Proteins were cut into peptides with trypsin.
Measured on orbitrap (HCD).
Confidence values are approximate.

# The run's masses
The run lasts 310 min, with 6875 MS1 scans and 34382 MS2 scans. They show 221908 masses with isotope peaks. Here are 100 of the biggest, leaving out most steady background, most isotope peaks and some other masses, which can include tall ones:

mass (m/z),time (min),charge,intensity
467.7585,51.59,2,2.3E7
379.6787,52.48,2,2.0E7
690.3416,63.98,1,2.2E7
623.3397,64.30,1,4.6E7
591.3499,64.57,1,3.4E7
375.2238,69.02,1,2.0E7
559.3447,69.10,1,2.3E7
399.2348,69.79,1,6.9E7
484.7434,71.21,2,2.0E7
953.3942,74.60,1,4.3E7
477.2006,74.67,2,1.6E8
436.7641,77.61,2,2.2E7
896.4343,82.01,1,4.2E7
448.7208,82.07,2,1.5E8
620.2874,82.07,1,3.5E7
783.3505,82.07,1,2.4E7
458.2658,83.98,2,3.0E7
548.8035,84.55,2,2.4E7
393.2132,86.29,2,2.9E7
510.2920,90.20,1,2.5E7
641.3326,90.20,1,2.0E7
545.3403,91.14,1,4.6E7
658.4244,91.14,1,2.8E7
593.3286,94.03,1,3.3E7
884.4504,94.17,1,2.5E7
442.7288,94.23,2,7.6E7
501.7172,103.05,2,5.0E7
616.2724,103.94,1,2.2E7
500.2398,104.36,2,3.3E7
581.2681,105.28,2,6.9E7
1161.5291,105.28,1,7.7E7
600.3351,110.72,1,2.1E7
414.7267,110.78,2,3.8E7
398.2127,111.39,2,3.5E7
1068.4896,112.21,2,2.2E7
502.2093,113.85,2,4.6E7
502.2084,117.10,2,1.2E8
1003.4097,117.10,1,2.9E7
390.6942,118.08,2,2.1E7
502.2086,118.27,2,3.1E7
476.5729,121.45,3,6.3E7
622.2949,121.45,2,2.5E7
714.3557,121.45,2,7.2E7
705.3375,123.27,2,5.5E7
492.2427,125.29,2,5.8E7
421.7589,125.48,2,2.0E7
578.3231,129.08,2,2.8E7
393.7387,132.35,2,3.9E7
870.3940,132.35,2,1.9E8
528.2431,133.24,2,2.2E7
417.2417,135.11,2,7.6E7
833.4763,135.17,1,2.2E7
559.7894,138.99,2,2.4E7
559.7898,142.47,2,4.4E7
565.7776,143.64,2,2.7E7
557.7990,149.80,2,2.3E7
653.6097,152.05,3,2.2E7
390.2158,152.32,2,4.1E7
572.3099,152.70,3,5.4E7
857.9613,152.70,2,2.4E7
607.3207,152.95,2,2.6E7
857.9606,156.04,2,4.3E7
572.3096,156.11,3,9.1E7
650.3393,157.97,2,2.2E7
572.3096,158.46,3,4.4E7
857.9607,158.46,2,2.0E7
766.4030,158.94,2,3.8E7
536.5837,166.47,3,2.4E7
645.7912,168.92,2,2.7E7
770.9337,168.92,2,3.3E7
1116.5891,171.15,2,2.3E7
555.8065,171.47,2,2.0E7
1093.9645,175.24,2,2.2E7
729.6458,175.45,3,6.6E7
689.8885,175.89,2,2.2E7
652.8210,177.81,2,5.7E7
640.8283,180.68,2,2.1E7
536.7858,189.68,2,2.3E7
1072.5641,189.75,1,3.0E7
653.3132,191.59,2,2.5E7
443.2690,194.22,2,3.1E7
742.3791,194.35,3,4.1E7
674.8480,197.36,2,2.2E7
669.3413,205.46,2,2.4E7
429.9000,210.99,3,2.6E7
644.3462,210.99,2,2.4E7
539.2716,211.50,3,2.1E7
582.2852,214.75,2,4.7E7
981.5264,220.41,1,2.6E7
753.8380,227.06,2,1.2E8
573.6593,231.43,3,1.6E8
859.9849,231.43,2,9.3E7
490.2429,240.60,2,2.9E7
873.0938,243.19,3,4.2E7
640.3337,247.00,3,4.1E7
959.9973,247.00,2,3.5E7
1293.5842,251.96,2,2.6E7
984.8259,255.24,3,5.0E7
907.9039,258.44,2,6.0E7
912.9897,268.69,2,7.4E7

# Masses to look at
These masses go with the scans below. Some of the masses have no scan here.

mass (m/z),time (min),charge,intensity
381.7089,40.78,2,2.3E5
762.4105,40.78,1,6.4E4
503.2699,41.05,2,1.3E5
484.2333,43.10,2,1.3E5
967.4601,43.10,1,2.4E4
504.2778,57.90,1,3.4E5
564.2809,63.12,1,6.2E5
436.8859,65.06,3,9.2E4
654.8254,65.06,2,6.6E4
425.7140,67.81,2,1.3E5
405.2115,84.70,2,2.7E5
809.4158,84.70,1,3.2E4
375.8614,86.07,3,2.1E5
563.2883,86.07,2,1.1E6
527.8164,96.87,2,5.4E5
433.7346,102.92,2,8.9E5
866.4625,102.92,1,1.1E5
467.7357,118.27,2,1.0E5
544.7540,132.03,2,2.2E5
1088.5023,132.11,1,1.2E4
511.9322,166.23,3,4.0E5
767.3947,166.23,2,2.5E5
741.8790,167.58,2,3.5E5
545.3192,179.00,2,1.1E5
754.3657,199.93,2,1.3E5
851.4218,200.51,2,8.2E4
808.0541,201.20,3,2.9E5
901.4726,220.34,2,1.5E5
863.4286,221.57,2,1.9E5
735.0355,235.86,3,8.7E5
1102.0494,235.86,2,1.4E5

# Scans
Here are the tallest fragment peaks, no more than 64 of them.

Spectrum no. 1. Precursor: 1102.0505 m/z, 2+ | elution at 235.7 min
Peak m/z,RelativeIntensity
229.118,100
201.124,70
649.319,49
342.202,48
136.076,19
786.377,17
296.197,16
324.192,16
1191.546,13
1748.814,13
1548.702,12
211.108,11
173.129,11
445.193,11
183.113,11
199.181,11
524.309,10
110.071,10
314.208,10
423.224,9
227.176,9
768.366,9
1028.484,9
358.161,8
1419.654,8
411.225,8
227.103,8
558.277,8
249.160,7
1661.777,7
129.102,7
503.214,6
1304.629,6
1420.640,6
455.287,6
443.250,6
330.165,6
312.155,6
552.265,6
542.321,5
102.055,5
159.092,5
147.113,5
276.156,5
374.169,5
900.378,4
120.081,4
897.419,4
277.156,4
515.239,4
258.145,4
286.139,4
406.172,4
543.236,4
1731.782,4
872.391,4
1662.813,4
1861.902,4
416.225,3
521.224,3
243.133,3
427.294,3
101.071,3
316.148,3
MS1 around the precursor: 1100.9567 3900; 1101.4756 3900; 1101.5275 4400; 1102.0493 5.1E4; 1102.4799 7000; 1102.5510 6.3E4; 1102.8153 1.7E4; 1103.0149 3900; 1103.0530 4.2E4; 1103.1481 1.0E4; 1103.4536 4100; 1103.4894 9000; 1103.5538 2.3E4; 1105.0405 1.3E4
Fragment ions: y1 +K (147.113) | y2 +E (276.156) | y3 +F (423.224) | y4 +E (552.265) | y5 +P (649.319) | y6 +H (786.377) | y8 +NQ (1028.484) | y9 +Y (1191.546) | y10 +I (1304.629) | y11 +D (1419.654) | y12 +E (1548.702) | y13 +I (1661.777) | y14 +S (1748.814) | y15 +L (1861.902) | b2 +EV (229.118) | b3 +L (342.202) | b4 +L (455.287) | b5 +S (542.321) | y1-H2O (129.102) | y2-H2O (258.145) | y6-H2O (768.366) | y7-NH3 (897.419) | y14-NH3 (1731.782) | b2-H2O (211.108) | b3-H2O (324.192) | b5-H2O (524.309) | a1 (102.055) | a2 (201.124) | a3 (314.208) | a4 (427.294) | int. LL-CO (199.181) | int. PE (227.103) | int. LL (227.176) | int. IE (243.133) | int. IY-CO (249.160) | int. IY (277.156) | int. SIE-H2O (312.155) | int. SIE (330.165) | int. IED (358.161) | int. PEF (374.169) | int. YNQ (406.172) | int. LSIE (443.250) | int. SIED (445.193) | int. PEFE (503.214) | int. EDIY (521.224) | int. YNQH (543.236) | immonium Q (101.071) | immonium H (110.071) | immonium F (120.081) | immonium Y (136.076)
Potential peptides: {"EVLLSIEDIYNQHPEFEK": 0.99}

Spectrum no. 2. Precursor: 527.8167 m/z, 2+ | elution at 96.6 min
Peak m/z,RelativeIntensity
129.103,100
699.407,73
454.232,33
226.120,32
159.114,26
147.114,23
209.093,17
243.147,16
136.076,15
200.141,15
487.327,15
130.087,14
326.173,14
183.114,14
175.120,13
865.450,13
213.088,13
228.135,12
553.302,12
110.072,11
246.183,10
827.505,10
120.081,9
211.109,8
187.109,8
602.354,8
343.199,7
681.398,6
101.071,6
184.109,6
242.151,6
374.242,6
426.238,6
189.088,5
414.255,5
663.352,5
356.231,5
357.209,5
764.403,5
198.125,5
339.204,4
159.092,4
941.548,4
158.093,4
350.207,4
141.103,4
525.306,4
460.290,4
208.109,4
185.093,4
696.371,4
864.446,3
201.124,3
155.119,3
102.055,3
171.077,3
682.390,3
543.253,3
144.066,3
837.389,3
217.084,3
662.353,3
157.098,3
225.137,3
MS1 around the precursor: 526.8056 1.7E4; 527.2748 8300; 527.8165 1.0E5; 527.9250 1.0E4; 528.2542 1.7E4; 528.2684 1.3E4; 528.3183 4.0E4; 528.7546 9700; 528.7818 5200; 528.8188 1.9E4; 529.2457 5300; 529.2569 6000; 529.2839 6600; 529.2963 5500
Fragment ions: y1 +K (147.114) | y2 +V (246.183) | y3 +Q (374.242) | y4 +L (487.327) | y5 +D (602.354) | y6 +P (699.407) | y6²⁺ (350.207) | y7 +K (827.505) | y7²⁺ (414.255) | y8 +N (941.548) | b2 +LN (228.135) | b3 +K (356.231) | b6 +PDL (681.398) | y1-H2O (129.103) | y1-NH3 (130.087) | b2-NH3 (211.109) | b3-NH3 (339.204) | a2 (200.141) | int. PDL (326.173) | int. PDLQ (454.232) | int. PDLQV (553.302) | immonium Q (101.071)
Potential peptides: {"LNKPDLQVK": 0.99}

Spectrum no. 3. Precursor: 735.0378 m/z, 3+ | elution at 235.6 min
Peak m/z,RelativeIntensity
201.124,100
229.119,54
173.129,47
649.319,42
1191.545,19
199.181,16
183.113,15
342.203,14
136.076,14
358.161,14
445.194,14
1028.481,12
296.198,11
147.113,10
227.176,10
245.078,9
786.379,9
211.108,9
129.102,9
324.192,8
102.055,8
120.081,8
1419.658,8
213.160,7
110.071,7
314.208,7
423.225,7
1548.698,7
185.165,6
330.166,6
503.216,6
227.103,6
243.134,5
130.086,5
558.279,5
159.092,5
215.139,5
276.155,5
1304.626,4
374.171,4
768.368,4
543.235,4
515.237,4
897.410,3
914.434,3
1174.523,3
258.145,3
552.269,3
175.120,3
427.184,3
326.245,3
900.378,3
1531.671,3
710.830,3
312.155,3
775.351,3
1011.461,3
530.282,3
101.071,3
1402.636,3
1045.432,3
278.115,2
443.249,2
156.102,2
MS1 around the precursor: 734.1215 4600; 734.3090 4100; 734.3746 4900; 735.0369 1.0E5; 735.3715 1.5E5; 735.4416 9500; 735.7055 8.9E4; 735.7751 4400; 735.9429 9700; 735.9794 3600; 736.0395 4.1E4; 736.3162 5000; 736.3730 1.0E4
The same neutral mass as scan 1, in a different charge state and at about the same time. Recurring here: that scan's y4, y5, y6, y8, y9, y10, y11 and y12.
Fragment ions: y1 +K (147.113) | y2 +E (276.155) | y3 +F (423.225) | y4 +E (552.269) | y5 +P (649.319) | y6 +H (786.379) | y7 +Q (914.434) | y8 +N (1028.481) | y9 +Y (1191.545) | y10 +I (1304.626) | y11 +D (1419.658) | y12 +E (1548.698) | b2 +EV (229.119) | b3 +L (342.203) | y1-H2O (129.102) | y1-NH3 (130.086) | y2-H2O (258.145) | y6-H2O (768.368) | y7-NH3 (897.410) | y8-NH3 (1011.461) | y9-NH3 (1174.523) | y11-NH3 (1402.636) | y12-NH3 (1531.671) | b2-H2O (211.108) | b3-H2O (324.192) | a1 (102.055) | a2 (201.124) | a3 (314.208) | int. VL-CO (185.165) | int. LL-CO (199.181) | int. VL (213.160) | int. IE-CO (215.139) | int. PE (227.103) | int. LL (227.176) | int. IE (243.134) | int. ED (245.078) | int. YN (278.115) | int. SIE-H2O (312.155) | int. VLL (326.245) | int. SIE (330.166) | int. IED (358.161) | int. PEF (374.171) | int. LSIE (443.249) | int. SIED (445.194) | int. PEFE (503.216) | int. YNQH (543.235) | immonium Q (101.071) | immonium H (110.071) | immonium F (120.081) | immonium Y (136.076)
Potential peptides: {"EVLLSIEDIYNQHPEFEK": 0.99}

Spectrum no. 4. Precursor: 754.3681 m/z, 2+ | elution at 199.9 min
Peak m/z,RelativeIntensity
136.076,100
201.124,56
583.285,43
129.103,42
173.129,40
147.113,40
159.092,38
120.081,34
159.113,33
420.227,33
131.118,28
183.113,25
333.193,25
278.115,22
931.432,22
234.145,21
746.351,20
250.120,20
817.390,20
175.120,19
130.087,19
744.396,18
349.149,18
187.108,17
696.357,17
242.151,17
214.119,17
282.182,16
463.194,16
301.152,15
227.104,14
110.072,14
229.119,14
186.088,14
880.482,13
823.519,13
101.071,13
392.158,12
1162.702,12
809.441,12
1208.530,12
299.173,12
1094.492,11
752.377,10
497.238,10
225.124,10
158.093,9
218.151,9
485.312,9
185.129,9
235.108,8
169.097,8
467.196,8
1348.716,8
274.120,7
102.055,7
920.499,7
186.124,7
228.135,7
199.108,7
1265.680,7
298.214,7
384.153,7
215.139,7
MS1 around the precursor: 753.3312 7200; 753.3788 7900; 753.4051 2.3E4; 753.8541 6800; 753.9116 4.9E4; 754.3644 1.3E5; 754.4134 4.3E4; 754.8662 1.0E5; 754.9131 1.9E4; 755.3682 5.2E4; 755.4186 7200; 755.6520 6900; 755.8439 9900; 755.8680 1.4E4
Fragment ions: y1 +K (147.113) | y2 +W (333.193) | y3 +S (420.227) | y4 +Y (583.285) | y5 +Y (746.351) | y6 +A (817.390) | y7 +N (931.432) | y8 +Y (1094.492) | y9 +N (1208.530) | b2 +IS (201.124) | y1-H2O (129.103) | y1-NH3 (130.087) | b2-H2O (183.113) | b3-H2O (282.182) | a2 (173.129) | int. NA-CO (158.093) | int. SV-CO (159.113) | int. SV-H2O (169.097) | int. NA (186.088) | int. VN-CO (186.124) | int. SV (187.108) | int. VN (214.119) | int. AY (235.108) | int. NY-CO (250.120) | int. SW (274.120) | int. NY (278.115) | int. SVN (301.152) | int. YNA (349.149) | int. NYN (392.158) | int. NYNA (463.194) | immonium Y (136.076) | immonium W (159.092)
Potential peptides: {"ISVNYNAYYSWK": 0.99}

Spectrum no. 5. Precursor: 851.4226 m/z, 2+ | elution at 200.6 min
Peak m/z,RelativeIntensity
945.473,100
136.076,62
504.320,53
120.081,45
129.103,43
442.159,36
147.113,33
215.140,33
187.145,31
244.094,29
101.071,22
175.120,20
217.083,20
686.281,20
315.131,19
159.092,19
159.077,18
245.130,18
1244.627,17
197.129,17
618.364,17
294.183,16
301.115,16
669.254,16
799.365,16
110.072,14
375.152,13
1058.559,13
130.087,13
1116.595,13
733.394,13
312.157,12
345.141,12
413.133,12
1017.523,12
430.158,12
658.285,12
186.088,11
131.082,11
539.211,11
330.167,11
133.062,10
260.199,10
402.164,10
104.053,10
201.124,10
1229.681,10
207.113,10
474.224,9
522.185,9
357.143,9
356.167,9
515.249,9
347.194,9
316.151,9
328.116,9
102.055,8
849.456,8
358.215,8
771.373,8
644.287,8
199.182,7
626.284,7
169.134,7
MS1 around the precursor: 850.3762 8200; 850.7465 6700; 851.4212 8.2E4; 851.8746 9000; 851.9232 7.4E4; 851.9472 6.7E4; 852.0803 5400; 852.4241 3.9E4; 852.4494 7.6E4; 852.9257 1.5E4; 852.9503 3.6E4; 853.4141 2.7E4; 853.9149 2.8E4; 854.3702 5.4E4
Fragment ions: y1 +K (147.113) | y2 +I (260.199) | y4 +PF (504.320) | y5 +N (618.364) | y6 +D (733.394) | y8 +PD (945.473) | y9 +I (1058.559) | y11 +GE (1244.627) | b2 +LT (215.140) | b3 +D (330.167) | b5 +QG (515.249) | b6 +E (644.287) | y1-H2O (129.103) | y1-NH3 (130.087) | b2-H2O (197.129) | b3-H2O (312.157) | b6-H2O (626.284) | a2 (187.145) | int. DQG (301.115) | int. QGE (315.131) | int. PDD (328.116) | int. TDQ (345.141) | int. PFI (358.215) | int. TDQG (402.164) | int. DQGE (430.158) | int. PDDN (442.159) | int. PDDNP (539.211) | int. PDDNPF (686.281) | immonium Q (101.071) | immonium E (102.055) | immonium F (120.081)
Potential peptides: {"LTDQGEIPDDNPFIK": 0.99}

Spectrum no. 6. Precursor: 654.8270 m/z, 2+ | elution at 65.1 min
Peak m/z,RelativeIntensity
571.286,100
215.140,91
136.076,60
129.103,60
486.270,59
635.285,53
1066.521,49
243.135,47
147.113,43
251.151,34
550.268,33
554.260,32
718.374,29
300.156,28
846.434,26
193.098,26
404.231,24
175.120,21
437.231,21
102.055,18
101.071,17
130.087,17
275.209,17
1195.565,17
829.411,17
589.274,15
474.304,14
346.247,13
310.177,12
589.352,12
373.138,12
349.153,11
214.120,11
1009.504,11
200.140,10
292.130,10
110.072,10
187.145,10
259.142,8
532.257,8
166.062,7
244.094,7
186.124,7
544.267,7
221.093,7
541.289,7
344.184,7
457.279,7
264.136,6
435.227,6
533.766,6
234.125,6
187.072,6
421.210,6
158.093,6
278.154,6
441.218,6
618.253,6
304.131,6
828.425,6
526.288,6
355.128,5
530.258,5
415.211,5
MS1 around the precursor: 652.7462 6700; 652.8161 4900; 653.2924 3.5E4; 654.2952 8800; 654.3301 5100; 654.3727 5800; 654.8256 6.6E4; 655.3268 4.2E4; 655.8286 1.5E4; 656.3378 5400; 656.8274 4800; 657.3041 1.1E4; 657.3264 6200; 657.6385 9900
Fragment ions: y1 +K (147.113) | y2 +K (275.209) | y3 +A (346.247) | y4 +Q (474.304) | y6 +ED (718.374) | y7 +Q (846.434) | y8 +Y (1009.504) | y9 +G (1066.521) | y9²⁺ (533.766) | y10 +E (1195.565) | b2 +LE (243.135) | b3 +G (300.156) | y1-H2O (129.103) | y1-NH3 (130.087) | y4-NH3 (457.279) | y7-H2O (828.425) | y7-NH3 (829.411) | y7-NH3²⁺ (415.211) | y10-H2O²⁺ (589.274) | a2 (215.140) | int. EG (187.072) | int. GY-CO (193.098) | int. AK (200.140) | int. GY (221.093) | int. DQ (244.094) | int. YQ-CO (264.136) | int. YQ (292.130) | int. GYQ (349.153) | int. QED-H2O (355.128) | int. QED (373.138) | immonium Q (101.071) | immonium E (102.055) | immonium Y (136.076)
Potential peptides: {"LEGYQEDQAKK": 0.99}

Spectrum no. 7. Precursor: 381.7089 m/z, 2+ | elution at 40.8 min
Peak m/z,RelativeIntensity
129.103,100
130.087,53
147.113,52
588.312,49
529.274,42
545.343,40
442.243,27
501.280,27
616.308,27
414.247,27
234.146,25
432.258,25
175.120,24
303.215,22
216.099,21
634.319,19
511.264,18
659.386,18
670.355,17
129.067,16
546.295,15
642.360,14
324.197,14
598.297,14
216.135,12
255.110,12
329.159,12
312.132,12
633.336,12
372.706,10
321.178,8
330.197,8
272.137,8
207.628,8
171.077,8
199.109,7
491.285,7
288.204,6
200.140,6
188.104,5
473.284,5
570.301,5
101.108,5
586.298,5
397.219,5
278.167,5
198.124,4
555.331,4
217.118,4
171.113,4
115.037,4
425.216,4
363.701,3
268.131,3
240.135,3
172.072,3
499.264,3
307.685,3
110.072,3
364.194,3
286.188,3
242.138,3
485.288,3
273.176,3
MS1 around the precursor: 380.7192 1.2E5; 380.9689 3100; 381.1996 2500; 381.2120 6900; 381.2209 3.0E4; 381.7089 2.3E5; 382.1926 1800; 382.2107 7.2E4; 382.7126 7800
Fragment ions: y1 +K (147.113) | y2 +S (234.146) | y3 +S (321.178) | y5 +GL (491.285) | y6²⁺ +R (324.197) | b2 +DR (272.137) | b3 +G (329.159) | b4 +L (442.243) | b5 +S (529.274) | b6 +S (616.308) | y1-H2O (129.103) | y1-NH3 (130.087) | y2-H2O (216.135) | y2-NH3 (217.118) | b2-NH3 (255.110) | b3-NH3 (312.132) | b4-NH3 (425.216) | b5-H2O (511.264) | b6-H2O (598.297) | a4 (414.247) | a5 (501.280) | a6 (588.312) | p-H2O²⁺ (372.706) | immonium K (101.108)
Potential peptides: {"DRGLSSK": 0.99}

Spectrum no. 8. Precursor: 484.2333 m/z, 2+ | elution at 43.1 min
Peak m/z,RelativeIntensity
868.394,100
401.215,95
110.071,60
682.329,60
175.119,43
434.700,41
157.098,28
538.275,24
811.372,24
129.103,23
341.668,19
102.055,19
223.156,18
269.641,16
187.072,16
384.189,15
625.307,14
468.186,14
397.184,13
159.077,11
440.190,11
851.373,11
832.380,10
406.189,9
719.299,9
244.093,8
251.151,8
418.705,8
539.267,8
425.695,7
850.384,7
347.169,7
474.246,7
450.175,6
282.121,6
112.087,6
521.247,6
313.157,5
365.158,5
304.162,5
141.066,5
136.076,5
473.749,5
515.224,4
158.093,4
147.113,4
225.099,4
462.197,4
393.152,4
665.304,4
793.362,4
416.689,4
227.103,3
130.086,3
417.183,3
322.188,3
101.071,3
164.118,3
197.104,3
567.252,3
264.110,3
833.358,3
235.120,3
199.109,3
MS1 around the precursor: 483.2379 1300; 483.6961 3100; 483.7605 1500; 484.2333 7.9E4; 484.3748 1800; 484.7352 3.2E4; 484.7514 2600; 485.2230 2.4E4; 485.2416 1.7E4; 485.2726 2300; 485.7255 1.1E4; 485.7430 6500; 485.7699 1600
Fragment ions: y1 +R (175.119) | y2 +E (304.162) | y3 +P (401.215) | y4 +H (538.275) | y4²⁺ (269.641) | y5 +S (625.307) | y5²⁺ (313.157) | y6 +G (682.329) | y6²⁺ (341.668) | y7 +E (811.372) | y7²⁺ (406.189) | y8 +G (868.394) | y8²⁺ (434.700) | b2 +VG (157.098) | b6 (567.252) | y1-NH3 (158.093) | y3-NH3 (384.189) | y4-NH3 (521.247) | y6-NH3 (665.304) | y8-H2O (850.384) | y8-NH3 (851.373) | y8-H2O²⁺ (425.695) | a2 (129.103) | int. GE-CO (159.077) | int. GE (187.072) | int. SH-CO (197.104) | int. PE-CO (199.109) | int. SH (225.099) | int. PE (227.103) | int. HP (235.120) | int. GEG (244.093) | int. GSH-H2O (264.110) | int. GSH (282.121) | immonium E (102.055) | immonium H (110.071) | immonium R-NH3 (112.087)
Potential peptides: {"VGEGSHPER": 0.99}

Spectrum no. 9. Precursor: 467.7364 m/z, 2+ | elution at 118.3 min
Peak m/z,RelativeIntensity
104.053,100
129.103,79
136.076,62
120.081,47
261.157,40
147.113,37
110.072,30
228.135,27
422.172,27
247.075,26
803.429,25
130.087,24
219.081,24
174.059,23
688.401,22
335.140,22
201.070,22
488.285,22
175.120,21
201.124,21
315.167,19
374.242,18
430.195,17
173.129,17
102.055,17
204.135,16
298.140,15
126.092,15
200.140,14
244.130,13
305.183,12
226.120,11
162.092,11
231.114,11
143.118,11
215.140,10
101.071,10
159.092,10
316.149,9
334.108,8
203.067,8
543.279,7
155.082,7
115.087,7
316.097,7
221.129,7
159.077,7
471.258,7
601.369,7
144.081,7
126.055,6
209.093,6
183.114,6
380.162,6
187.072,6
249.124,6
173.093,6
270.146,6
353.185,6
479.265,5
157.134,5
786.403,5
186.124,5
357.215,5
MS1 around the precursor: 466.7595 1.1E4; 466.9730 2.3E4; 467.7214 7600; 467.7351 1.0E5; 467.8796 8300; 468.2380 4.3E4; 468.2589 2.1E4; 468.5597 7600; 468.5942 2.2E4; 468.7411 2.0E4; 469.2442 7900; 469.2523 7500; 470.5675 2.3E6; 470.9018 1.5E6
Fragment ions: y1 +K (147.113) | y2 +N (261.157) | y3 +L (374.242) | y4 +N (488.285) | y5 +L (601.369) | y6 +S (688.401) | y7 +D (803.429) | b2 +MD (247.075) | b3 +S (334.108) | y1-H2O (129.103) | y1-NH3 (130.087) | y2-NH3 (244.130) | y3-NH3 (357.215) | y4-NH3 (471.258) | y7-NH3 (786.403) | b3-H2O (316.097) | a2 (219.081) | int. DSL-H2O (298.140) | int. SLN (315.167) | int. DSL (316.149) | int. DSLN (430.195) | immonium M (104.053)
Potential peptides: {"MDSLNLNK": 0.99}

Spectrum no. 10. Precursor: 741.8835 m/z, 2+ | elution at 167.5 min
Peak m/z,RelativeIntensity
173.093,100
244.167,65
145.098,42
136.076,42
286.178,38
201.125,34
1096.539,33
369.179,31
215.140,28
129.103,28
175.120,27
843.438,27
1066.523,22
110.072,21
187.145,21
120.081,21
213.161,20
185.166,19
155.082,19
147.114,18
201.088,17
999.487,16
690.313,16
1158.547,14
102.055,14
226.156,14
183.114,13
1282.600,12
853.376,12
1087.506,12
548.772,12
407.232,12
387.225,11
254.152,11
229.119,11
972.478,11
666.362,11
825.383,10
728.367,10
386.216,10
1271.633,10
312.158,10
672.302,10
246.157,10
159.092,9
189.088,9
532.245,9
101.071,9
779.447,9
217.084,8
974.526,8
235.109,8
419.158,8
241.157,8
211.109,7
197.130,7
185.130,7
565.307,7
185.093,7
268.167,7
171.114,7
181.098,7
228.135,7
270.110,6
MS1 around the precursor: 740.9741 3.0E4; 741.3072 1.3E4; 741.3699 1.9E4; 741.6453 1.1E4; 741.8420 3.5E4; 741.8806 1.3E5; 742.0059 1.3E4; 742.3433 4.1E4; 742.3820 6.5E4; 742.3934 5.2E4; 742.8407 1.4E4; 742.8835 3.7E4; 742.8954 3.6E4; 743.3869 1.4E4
Fragment ions: y1 +K (147.114) | y2 +P (244.167) | y3 +Y (407.232) | y5 +SA (565.307) | y6 +Y (728.367) | y9 +GVD (999.487) | y10 +P (1096.539) | y10²⁺ (548.772) | b2 +TA (173.093) | b3 +L (286.178) | b4 +T (387.225) | y1-H2O (129.103) | y2-H2O (226.156) | y7-H2O (825.383) | b2-H2O (155.082) | b3-H2O (268.167) | a2 (145.098) | int. AL (185.130) | int. LT-CO (187.145) | int. LT-H2O (197.130) | int. LT (215.140) | int. AY (235.109) | int. PGV (254.152) | int. PGVD (369.179) | int. PGVDY (532.245) | immonium Y (136.076)
Potential peptides: {"TALTPGVDYSAYPK": 0.99}

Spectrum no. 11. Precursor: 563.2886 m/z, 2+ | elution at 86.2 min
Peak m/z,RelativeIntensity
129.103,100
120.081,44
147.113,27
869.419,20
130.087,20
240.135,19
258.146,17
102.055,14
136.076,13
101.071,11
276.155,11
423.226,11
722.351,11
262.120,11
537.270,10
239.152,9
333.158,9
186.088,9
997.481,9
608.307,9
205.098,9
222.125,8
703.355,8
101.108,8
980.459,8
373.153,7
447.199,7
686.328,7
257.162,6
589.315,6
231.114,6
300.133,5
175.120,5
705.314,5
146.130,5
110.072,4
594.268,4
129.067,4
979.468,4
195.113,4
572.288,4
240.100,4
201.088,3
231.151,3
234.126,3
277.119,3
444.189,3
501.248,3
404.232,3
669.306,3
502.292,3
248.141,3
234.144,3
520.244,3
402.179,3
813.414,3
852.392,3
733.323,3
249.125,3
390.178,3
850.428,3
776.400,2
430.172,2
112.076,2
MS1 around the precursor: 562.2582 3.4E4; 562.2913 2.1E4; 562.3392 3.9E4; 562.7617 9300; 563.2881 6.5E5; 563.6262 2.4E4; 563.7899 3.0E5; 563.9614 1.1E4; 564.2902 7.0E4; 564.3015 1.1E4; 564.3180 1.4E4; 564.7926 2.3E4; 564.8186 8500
Fragment ions: y1 +K (147.113) | y2 +E (276.155) | y3 +F (423.226) | y4 +N (537.270) | y5 +A (608.307) | y6 +N (722.351) | y7 +F (869.419) | y8 +Q (997.481) | b2 +KQ (257.162) | b3 +F (404.232) | b5 +NA (589.315) | b6 +N (703.355) | b7 +F (850.428) | b8 +E (979.468) | y1-H2O (129.103) | y1-NH3 (130.087) | y2-H2O (258.146) | y4-NH3 (520.244) | y7-NH3 (852.392) | y8-NH3 (980.459) | b2-H2O (239.152) | b2-NH3 (240.135) | b4-NH3 (501.248) | b5-NH3 (572.288) | b6-NH3 (686.328) | a1 (101.108) | int. NA (186.088) | int. FN-CO (234.126) | int. FE-CO (249.125) | int. FN (262.120) | int. FE (277.119) | int. NAN (300.133) | int. FNA (333.158) | int. QFN (390.178) | int. FNAN (447.199) | immonium Q (101.071) | immonium E (102.055) | immonium F (120.081)
Potential peptides: {"KQFNANFEK": 0.99}

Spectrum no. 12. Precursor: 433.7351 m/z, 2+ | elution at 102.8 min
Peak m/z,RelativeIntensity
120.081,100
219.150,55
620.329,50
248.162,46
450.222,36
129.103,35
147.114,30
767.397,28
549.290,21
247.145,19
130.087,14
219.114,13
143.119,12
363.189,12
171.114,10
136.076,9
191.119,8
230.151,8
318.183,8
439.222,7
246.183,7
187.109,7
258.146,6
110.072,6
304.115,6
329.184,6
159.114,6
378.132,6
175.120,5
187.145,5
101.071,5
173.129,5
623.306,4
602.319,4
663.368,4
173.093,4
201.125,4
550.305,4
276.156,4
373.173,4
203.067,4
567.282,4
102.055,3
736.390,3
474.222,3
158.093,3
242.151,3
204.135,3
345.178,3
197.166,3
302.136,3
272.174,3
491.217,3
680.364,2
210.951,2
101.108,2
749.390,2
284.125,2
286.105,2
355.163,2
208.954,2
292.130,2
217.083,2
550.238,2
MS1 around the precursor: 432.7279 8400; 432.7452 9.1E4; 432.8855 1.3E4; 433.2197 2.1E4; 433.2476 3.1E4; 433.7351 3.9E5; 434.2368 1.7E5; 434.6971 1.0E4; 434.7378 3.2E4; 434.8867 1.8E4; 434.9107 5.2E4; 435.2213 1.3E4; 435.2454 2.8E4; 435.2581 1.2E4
Fragment ions: y1 +K (147.114) | y2 +T (248.162) | y3 +D (363.189) | y4 +S (450.222) | y5 +V (549.290) | y6 +A (620.329) | y7 +F (767.397) | b2 +VF (247.145) | b3 +A (318.183) | y1-H2O (129.103) | y1-NH3 (130.087) | y2-H2O (230.151) | y3-H2O (345.178) | y6-H2O (602.319) | y7-H2O (749.390) | a2 (219.150) | int. AV-CO (143.119) | int. VS-CO (159.114) | int. AV (171.114) | int. VS (187.109) | int. FA-CO (191.119) | int. SD (203.067) | int. DT (217.083) | int. FA (219.114) | int. AVS (258.146) | int. VSD-H2O (284.125) | int. SDT-H2O (286.105) | int. VSD (302.136) | int. SDT (304.115) | int. AVSD (373.173) | immonium K (101.108) | immonium F (120.081)
Potential peptides: {"VFAVSDTK": 0.99}

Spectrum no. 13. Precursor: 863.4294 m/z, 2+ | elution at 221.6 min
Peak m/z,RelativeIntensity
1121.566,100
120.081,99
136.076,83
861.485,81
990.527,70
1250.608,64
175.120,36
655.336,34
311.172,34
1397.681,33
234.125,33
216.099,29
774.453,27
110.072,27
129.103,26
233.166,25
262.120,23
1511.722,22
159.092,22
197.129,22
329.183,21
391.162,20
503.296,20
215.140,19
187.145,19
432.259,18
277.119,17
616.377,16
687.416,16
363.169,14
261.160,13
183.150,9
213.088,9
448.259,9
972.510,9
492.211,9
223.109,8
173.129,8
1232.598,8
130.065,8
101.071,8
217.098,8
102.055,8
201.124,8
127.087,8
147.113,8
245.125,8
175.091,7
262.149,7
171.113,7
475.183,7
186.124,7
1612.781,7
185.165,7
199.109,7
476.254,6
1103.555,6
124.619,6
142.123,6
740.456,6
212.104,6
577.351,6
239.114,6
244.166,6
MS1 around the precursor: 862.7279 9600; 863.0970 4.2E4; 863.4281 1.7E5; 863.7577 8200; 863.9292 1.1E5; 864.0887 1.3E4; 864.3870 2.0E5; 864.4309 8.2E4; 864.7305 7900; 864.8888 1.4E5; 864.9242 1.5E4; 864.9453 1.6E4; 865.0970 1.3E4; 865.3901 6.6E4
Fragment ions: y1 +R (175.120) | y2 +S (262.149) | y4 +GL (432.259) | y5 +A (503.296) | y6 +L (616.377) | y7 +A (687.416) | y8 +S (774.453) | y9 +S (861.485) | y10 +E (990.527) | y11 +M (1121.566) | y12 +E (1250.608) | y13 +F (1397.681) | y14 +N (1511.722) | y15 +T (1612.781) | b2 +IT (215.140) | b3 +N (329.183) | b4 +F (476.254) | y2-NH3 (245.125) | y10-H2O (972.510) | y11-H2O (1103.555) | y12-H2O (1232.598) | b2-H2O (197.129) | b3-H2O (311.172) | a2 (187.145) | a4 (448.259) | int. GL (171.113) | int. LS-CO (173.129) | int. LS (201.124) | int. TN (216.099) | int. NF-CO (234.125) | int. NF (262.120) | int. FE (277.119) | int. TNF (363.169) | int. NFE (391.162) | int. TNFE (492.211) | immonium E (102.055) | immonium F (120.081)
Potential peptides: {"ITNFEMESSALAGLSR": 0.99}

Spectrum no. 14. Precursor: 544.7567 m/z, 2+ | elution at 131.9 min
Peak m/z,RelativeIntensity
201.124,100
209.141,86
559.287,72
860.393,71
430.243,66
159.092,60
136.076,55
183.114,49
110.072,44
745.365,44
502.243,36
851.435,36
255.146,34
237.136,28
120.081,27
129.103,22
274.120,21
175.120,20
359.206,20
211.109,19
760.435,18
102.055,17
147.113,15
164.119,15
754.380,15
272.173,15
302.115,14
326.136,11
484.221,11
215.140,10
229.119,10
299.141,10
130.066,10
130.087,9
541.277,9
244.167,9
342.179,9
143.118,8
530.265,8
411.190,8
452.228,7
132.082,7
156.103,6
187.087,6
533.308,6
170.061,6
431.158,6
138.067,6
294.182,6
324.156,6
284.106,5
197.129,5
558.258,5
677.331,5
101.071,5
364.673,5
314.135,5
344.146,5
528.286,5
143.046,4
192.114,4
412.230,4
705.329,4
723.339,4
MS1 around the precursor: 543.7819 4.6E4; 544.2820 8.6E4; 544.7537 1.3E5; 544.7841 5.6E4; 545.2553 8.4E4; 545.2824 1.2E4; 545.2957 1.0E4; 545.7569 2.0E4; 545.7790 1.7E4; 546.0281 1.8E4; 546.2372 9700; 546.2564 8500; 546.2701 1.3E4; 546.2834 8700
Fragment ions: y1 +R (175.120) | y2 +P (272.173) | y3 +S (359.206) | y4 +A (430.243) | y5 +E (559.287) | y6 +W (745.365) | y7 +D (860.393) | b2 +EV (229.119) | b3 +D (344.146) | y2-NH3 (255.146) | y3-NH3 (342.179) | y4-H2O (412.230) | y5-H2O (541.277) | y6-NH3²⁺ (364.673) | b2-H2O (211.109) | b3-H2O (326.136) | a1 (102.055) | a2 (201.124) | int. DW-CO (274.120) | int. DW (302.115) | int. DWE (431.158) | immonium W (159.092)
Potential peptides: {"EVDWEASPR": 0.99}

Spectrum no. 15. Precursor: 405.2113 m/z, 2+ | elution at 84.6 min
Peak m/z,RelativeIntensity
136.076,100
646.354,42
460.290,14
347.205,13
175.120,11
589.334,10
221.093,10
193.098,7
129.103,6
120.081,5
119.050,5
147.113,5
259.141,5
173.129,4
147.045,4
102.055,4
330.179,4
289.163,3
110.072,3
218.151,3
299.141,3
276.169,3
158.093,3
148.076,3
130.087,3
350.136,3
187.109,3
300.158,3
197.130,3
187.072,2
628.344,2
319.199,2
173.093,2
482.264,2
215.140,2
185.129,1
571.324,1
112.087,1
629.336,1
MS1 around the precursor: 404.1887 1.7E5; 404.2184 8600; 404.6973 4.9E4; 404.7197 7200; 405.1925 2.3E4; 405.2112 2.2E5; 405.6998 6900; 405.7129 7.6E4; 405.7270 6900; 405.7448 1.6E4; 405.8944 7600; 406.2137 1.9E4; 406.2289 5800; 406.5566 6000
Fragment ions: y1 +R (175.120) | y2 +T (276.169) | y3 +A (347.205) | y4 +I (460.290) | y5 +E (589.334) | y6 +G (646.354) | b2 +YG (221.093) | b3 +E (350.136) | y1-NH3 (158.093) | y2-NH3 (259.141) | y3-NH3 (330.179) | y5-H2O (571.324) | y6-H2O (628.344) | a2 (193.098) | int. AT (173.093) | int. IA (185.129) | int. GE (187.072) | int. GEI (300.158) | immonium E (102.055) | immonium R-NH3 (112.087) | immonium Y (136.076)
Potential peptides: {"YGEIATR": 0.99}

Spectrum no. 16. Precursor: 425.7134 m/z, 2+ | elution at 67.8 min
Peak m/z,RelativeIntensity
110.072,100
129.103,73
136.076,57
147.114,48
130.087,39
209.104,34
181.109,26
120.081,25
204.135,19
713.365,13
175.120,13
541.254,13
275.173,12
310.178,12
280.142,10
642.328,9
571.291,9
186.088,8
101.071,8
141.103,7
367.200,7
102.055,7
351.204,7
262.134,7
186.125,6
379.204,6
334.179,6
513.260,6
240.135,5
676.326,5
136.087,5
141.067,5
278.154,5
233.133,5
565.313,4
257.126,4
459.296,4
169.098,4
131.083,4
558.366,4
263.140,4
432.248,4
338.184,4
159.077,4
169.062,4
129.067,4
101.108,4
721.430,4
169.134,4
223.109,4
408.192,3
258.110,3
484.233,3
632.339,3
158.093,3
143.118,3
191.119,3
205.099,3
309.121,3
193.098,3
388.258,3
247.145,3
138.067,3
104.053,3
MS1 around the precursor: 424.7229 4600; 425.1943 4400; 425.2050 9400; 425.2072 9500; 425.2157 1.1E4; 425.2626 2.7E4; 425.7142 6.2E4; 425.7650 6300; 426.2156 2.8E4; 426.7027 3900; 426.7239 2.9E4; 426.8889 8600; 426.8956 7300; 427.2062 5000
Fragment ions: y1 +K (147.114) | y2 +Y (310.178) | y3 +G (367.200) | y5 +FG (571.291) | y6 +A (642.328) | y7 +A (713.365) | b2 +HA (209.104) | b3 +A (280.142) | b5 +FG (484.233) | b6 +G (541.254) | y1-H2O (129.103) | y1-NH3 (130.087) | b3-H2O (262.134) | a2 (181.109) | a6 (513.260) | int. FG (205.099) | immonium K (101.108) | immonium H (110.072) | immonium F (120.081) | immonium Y (136.076)
Potential peptides: {"HAAFGGYK": 0.99}

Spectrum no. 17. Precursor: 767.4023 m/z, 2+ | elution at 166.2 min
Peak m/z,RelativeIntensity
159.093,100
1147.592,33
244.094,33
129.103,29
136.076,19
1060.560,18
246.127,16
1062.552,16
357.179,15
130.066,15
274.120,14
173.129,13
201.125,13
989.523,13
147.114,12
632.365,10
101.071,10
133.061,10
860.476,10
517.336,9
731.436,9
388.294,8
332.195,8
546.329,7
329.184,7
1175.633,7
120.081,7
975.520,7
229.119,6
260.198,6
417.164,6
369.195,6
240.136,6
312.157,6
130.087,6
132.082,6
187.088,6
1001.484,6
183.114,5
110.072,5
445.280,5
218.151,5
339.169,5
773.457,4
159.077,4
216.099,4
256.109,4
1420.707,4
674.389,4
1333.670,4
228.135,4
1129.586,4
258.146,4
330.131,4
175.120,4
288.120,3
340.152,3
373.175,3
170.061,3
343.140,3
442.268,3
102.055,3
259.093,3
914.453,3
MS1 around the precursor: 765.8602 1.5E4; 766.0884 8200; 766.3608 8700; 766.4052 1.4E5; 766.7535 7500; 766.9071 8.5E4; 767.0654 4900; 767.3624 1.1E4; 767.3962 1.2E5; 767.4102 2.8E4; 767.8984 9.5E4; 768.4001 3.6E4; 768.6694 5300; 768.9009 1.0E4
Fragment ions: y1 +K (147.114) | y2 +L (260.198) | y3 +K (388.294) | y4 +E (517.336) | y5 +D (632.365) | y6 +V (731.436) | y7 +E (860.476) | y8 +E (989.523) | y9 +A (1060.560) | y10 +S (1147.592) | y11 +W (1333.670) | y12 +S (1420.707) | b2 +LS (201.125) | y1-H2O (129.103) | y1-NH3 (130.087) | y10-H2O (1129.586) | b2-H2O (183.114) | b3-H2O (369.195) | a2 (173.129) | int. SA (159.077) | int. EK-H2O (240.136) | int. SW-CO (246.127) | int. SW-H2O (256.109) | int. EK (258.146) | int. EE (259.093) | int. SW (274.120) | int. SAE (288.120) | int. AEE (330.131) | int. DEK (373.175) | int. SAEE (417.164) | immonium E (102.055) | immonium W (159.093)
Potential peptides: {"LSWSAEEVDEKLK": 0.90}
Probable co-eluting peptide: IDQLSSDVQTLNAK/2 at m/z 766.41, with y2 (218.151) | b2 (229.119) | y3 (332.195) | b3 (357.179) | y4 (445.280) | y5 (546.329) | y6 (674.389) | y7 (773.457) | y9 (975.520) | y10 (1062.552) | y11 (1175.633)

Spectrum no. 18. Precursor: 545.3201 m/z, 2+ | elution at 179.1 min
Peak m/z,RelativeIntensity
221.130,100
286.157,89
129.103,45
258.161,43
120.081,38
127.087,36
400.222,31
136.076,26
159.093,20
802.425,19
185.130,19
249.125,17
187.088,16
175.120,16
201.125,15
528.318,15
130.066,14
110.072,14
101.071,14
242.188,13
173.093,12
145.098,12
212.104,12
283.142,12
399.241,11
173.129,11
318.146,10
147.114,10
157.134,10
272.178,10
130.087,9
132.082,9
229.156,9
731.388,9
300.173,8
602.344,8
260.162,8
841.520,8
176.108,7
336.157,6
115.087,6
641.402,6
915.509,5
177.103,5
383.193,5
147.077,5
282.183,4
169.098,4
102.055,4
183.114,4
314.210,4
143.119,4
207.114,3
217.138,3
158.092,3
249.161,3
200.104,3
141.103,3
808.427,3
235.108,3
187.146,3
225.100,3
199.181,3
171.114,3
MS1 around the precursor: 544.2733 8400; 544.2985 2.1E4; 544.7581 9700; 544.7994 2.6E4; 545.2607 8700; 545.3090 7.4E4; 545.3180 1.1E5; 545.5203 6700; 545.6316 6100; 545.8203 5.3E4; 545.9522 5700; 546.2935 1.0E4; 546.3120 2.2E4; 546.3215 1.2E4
Fragment ions: y4 (400.222) | y5 +K (528.318) | y6 +I (641.402) | y8 +SI (841.520) | b2 +TF (249.125) | b3 +S (336.157) | y2-H2O (171.114) | y4-NH3 (383.193) | b3-H2O (318.146) | a2 (221.130) | int. PNA (283.142) | int. SII (314.210) | immonium F (120.081)
Potential peptides: {"TFSIIKPNAV": 0.85}

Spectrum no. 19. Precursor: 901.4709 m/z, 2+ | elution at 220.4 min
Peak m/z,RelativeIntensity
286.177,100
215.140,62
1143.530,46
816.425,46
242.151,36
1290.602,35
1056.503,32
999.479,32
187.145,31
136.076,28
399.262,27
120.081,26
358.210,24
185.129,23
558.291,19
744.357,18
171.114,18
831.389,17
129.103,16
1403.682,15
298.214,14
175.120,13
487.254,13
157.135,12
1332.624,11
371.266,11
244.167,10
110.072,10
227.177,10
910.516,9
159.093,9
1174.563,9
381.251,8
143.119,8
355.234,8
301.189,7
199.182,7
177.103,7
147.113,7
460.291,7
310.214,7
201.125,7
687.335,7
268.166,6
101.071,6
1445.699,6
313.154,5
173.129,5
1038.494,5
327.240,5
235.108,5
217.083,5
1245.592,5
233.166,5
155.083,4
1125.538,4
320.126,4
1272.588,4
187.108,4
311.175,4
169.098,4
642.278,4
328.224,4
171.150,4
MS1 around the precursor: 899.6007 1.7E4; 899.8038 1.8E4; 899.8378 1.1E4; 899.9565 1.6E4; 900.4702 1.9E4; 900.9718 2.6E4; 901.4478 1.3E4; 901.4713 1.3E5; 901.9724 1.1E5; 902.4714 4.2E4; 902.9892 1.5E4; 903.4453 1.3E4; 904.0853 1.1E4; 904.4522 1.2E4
Fragment ions: y1 +K (147.113) | y2 +P (244.167) | y3 +G (301.189) | y4 +G (358.210) | y5 +E (487.254) | y6 +A (558.291) | y7 +E (687.335) | y8 +G (744.357) | y9 +S (831.389) | y11 +PA (999.479) | y12 +G (1056.503) | y13 +S (1143.530) | y14 +F (1290.602) | y15 +L (1403.682) | b2 +TL (215.140) | b3 +A (286.177) | b4 +L (399.262) | y1-H2O (129.103) | y12-H2O (1038.494) | y14-H2O (1272.588) | b3-H2O (268.166) | b4-H2O (381.251) | a2 (187.145) | a4 (371.266) | int. GP (155.083) | int. LA-CO (157.135) | int. PA (169.098) | int. LA (185.129) | int. LL-CO (199.182) | int. LL (227.177) | int. FS (235.108) | int. LAL (298.214) | int. SGPA (313.154) | immonium F (120.081)
Potential peptides: {"TLALLFSGPASGEAEGGPK": 0.99}

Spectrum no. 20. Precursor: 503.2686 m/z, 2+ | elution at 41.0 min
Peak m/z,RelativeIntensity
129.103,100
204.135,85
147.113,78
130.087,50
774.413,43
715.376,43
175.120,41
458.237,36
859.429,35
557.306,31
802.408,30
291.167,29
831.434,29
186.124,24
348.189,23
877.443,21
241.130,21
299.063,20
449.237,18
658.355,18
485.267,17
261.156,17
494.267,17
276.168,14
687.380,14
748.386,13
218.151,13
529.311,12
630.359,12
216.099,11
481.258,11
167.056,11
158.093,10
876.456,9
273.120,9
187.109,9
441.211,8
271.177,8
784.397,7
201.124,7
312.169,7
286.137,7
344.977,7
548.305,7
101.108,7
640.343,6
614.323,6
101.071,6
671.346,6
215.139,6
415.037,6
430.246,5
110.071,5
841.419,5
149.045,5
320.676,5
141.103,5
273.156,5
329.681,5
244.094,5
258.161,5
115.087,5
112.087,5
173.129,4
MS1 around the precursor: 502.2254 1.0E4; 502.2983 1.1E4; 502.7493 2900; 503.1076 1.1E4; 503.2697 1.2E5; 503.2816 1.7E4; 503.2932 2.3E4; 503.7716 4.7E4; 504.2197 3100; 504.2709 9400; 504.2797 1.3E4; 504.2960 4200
Fragment ions: y1 +K (147.113) | y2 +G (204.135) | y3 +S (291.167) | y4 +G (348.189) | y5 +T (449.237) | y6 +V (548.305) | y8 +AE (748.386) | b4 (458.237) | b5 +V (557.306) | b6 +T (658.355) | b6²⁺ (329.681) | b7 +G (715.376) | b8 +S (802.408) | b9 +G (859.429) | y1-H2O (129.103) | y1-NH3 (130.087) | y2-H2O (186.124) | y2-NH3 (187.109) | y3-H2O (273.156) | b2-NH3 (241.130) | b3-NH3 (312.169) | b4-NH3 (441.211) | b6-H2O (640.343) | b6-H2O²⁺ (320.676) | b8-H2O (784.397) | b9-H2O (841.419) | a4 (430.246) | a5 (529.311) | a6 (630.359) | a7 (687.380) | a8 (774.413) | a9 (831.434) | p-H2O²⁺ (494.267) | int. VT-CO (173.129) | int. VT (201.124) | immonium K (101.108) | immonium R-NH3 (112.087)
Potential peptides: {"TRAEVTGSGK": 0.99}

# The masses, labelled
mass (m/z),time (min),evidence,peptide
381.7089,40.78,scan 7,DRGLSSK
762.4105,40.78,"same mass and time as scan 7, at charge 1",DRGLSSK
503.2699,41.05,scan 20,TRAEVTGSGK
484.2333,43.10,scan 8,VGEGSHPER
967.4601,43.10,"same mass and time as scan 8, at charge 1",VGEGSHPER
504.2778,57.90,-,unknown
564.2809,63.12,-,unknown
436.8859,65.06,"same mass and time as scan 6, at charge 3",LEGYQEDQAKK
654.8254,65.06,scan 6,LEGYQEDQAKK
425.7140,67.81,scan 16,HAAFGGYK
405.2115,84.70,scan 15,YGEIATR
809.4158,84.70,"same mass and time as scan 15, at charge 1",YGEIATR
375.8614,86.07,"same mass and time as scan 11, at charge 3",KQFNANFEK
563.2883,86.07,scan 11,KQFNANFEK
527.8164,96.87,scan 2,LNKPDLQVK
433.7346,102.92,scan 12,VFAVSDTK
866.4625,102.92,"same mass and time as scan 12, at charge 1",VFAVSDTK
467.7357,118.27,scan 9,MDSLNLNK
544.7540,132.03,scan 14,EVDWEASPR
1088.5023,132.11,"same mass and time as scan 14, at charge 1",EVDWEASPR
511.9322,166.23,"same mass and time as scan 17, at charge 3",LSWSAEEVDEKLK
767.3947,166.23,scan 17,LSWSAEEVDEKLK
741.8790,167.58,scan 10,TALTPGVDYSAYPK
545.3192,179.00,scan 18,TFSIIKPNAV
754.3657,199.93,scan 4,ISVNYNAYYSWK
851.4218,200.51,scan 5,LTDQGEIPDDNPFIK
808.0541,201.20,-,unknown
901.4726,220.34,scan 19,TLALLFSGPASGEAEGGPK
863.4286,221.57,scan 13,ITNFEMESSALAGLSR
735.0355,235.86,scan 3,EVLLSIEDIYNQHPEFEK
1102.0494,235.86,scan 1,EVLLSIEDIYNQHPEFEK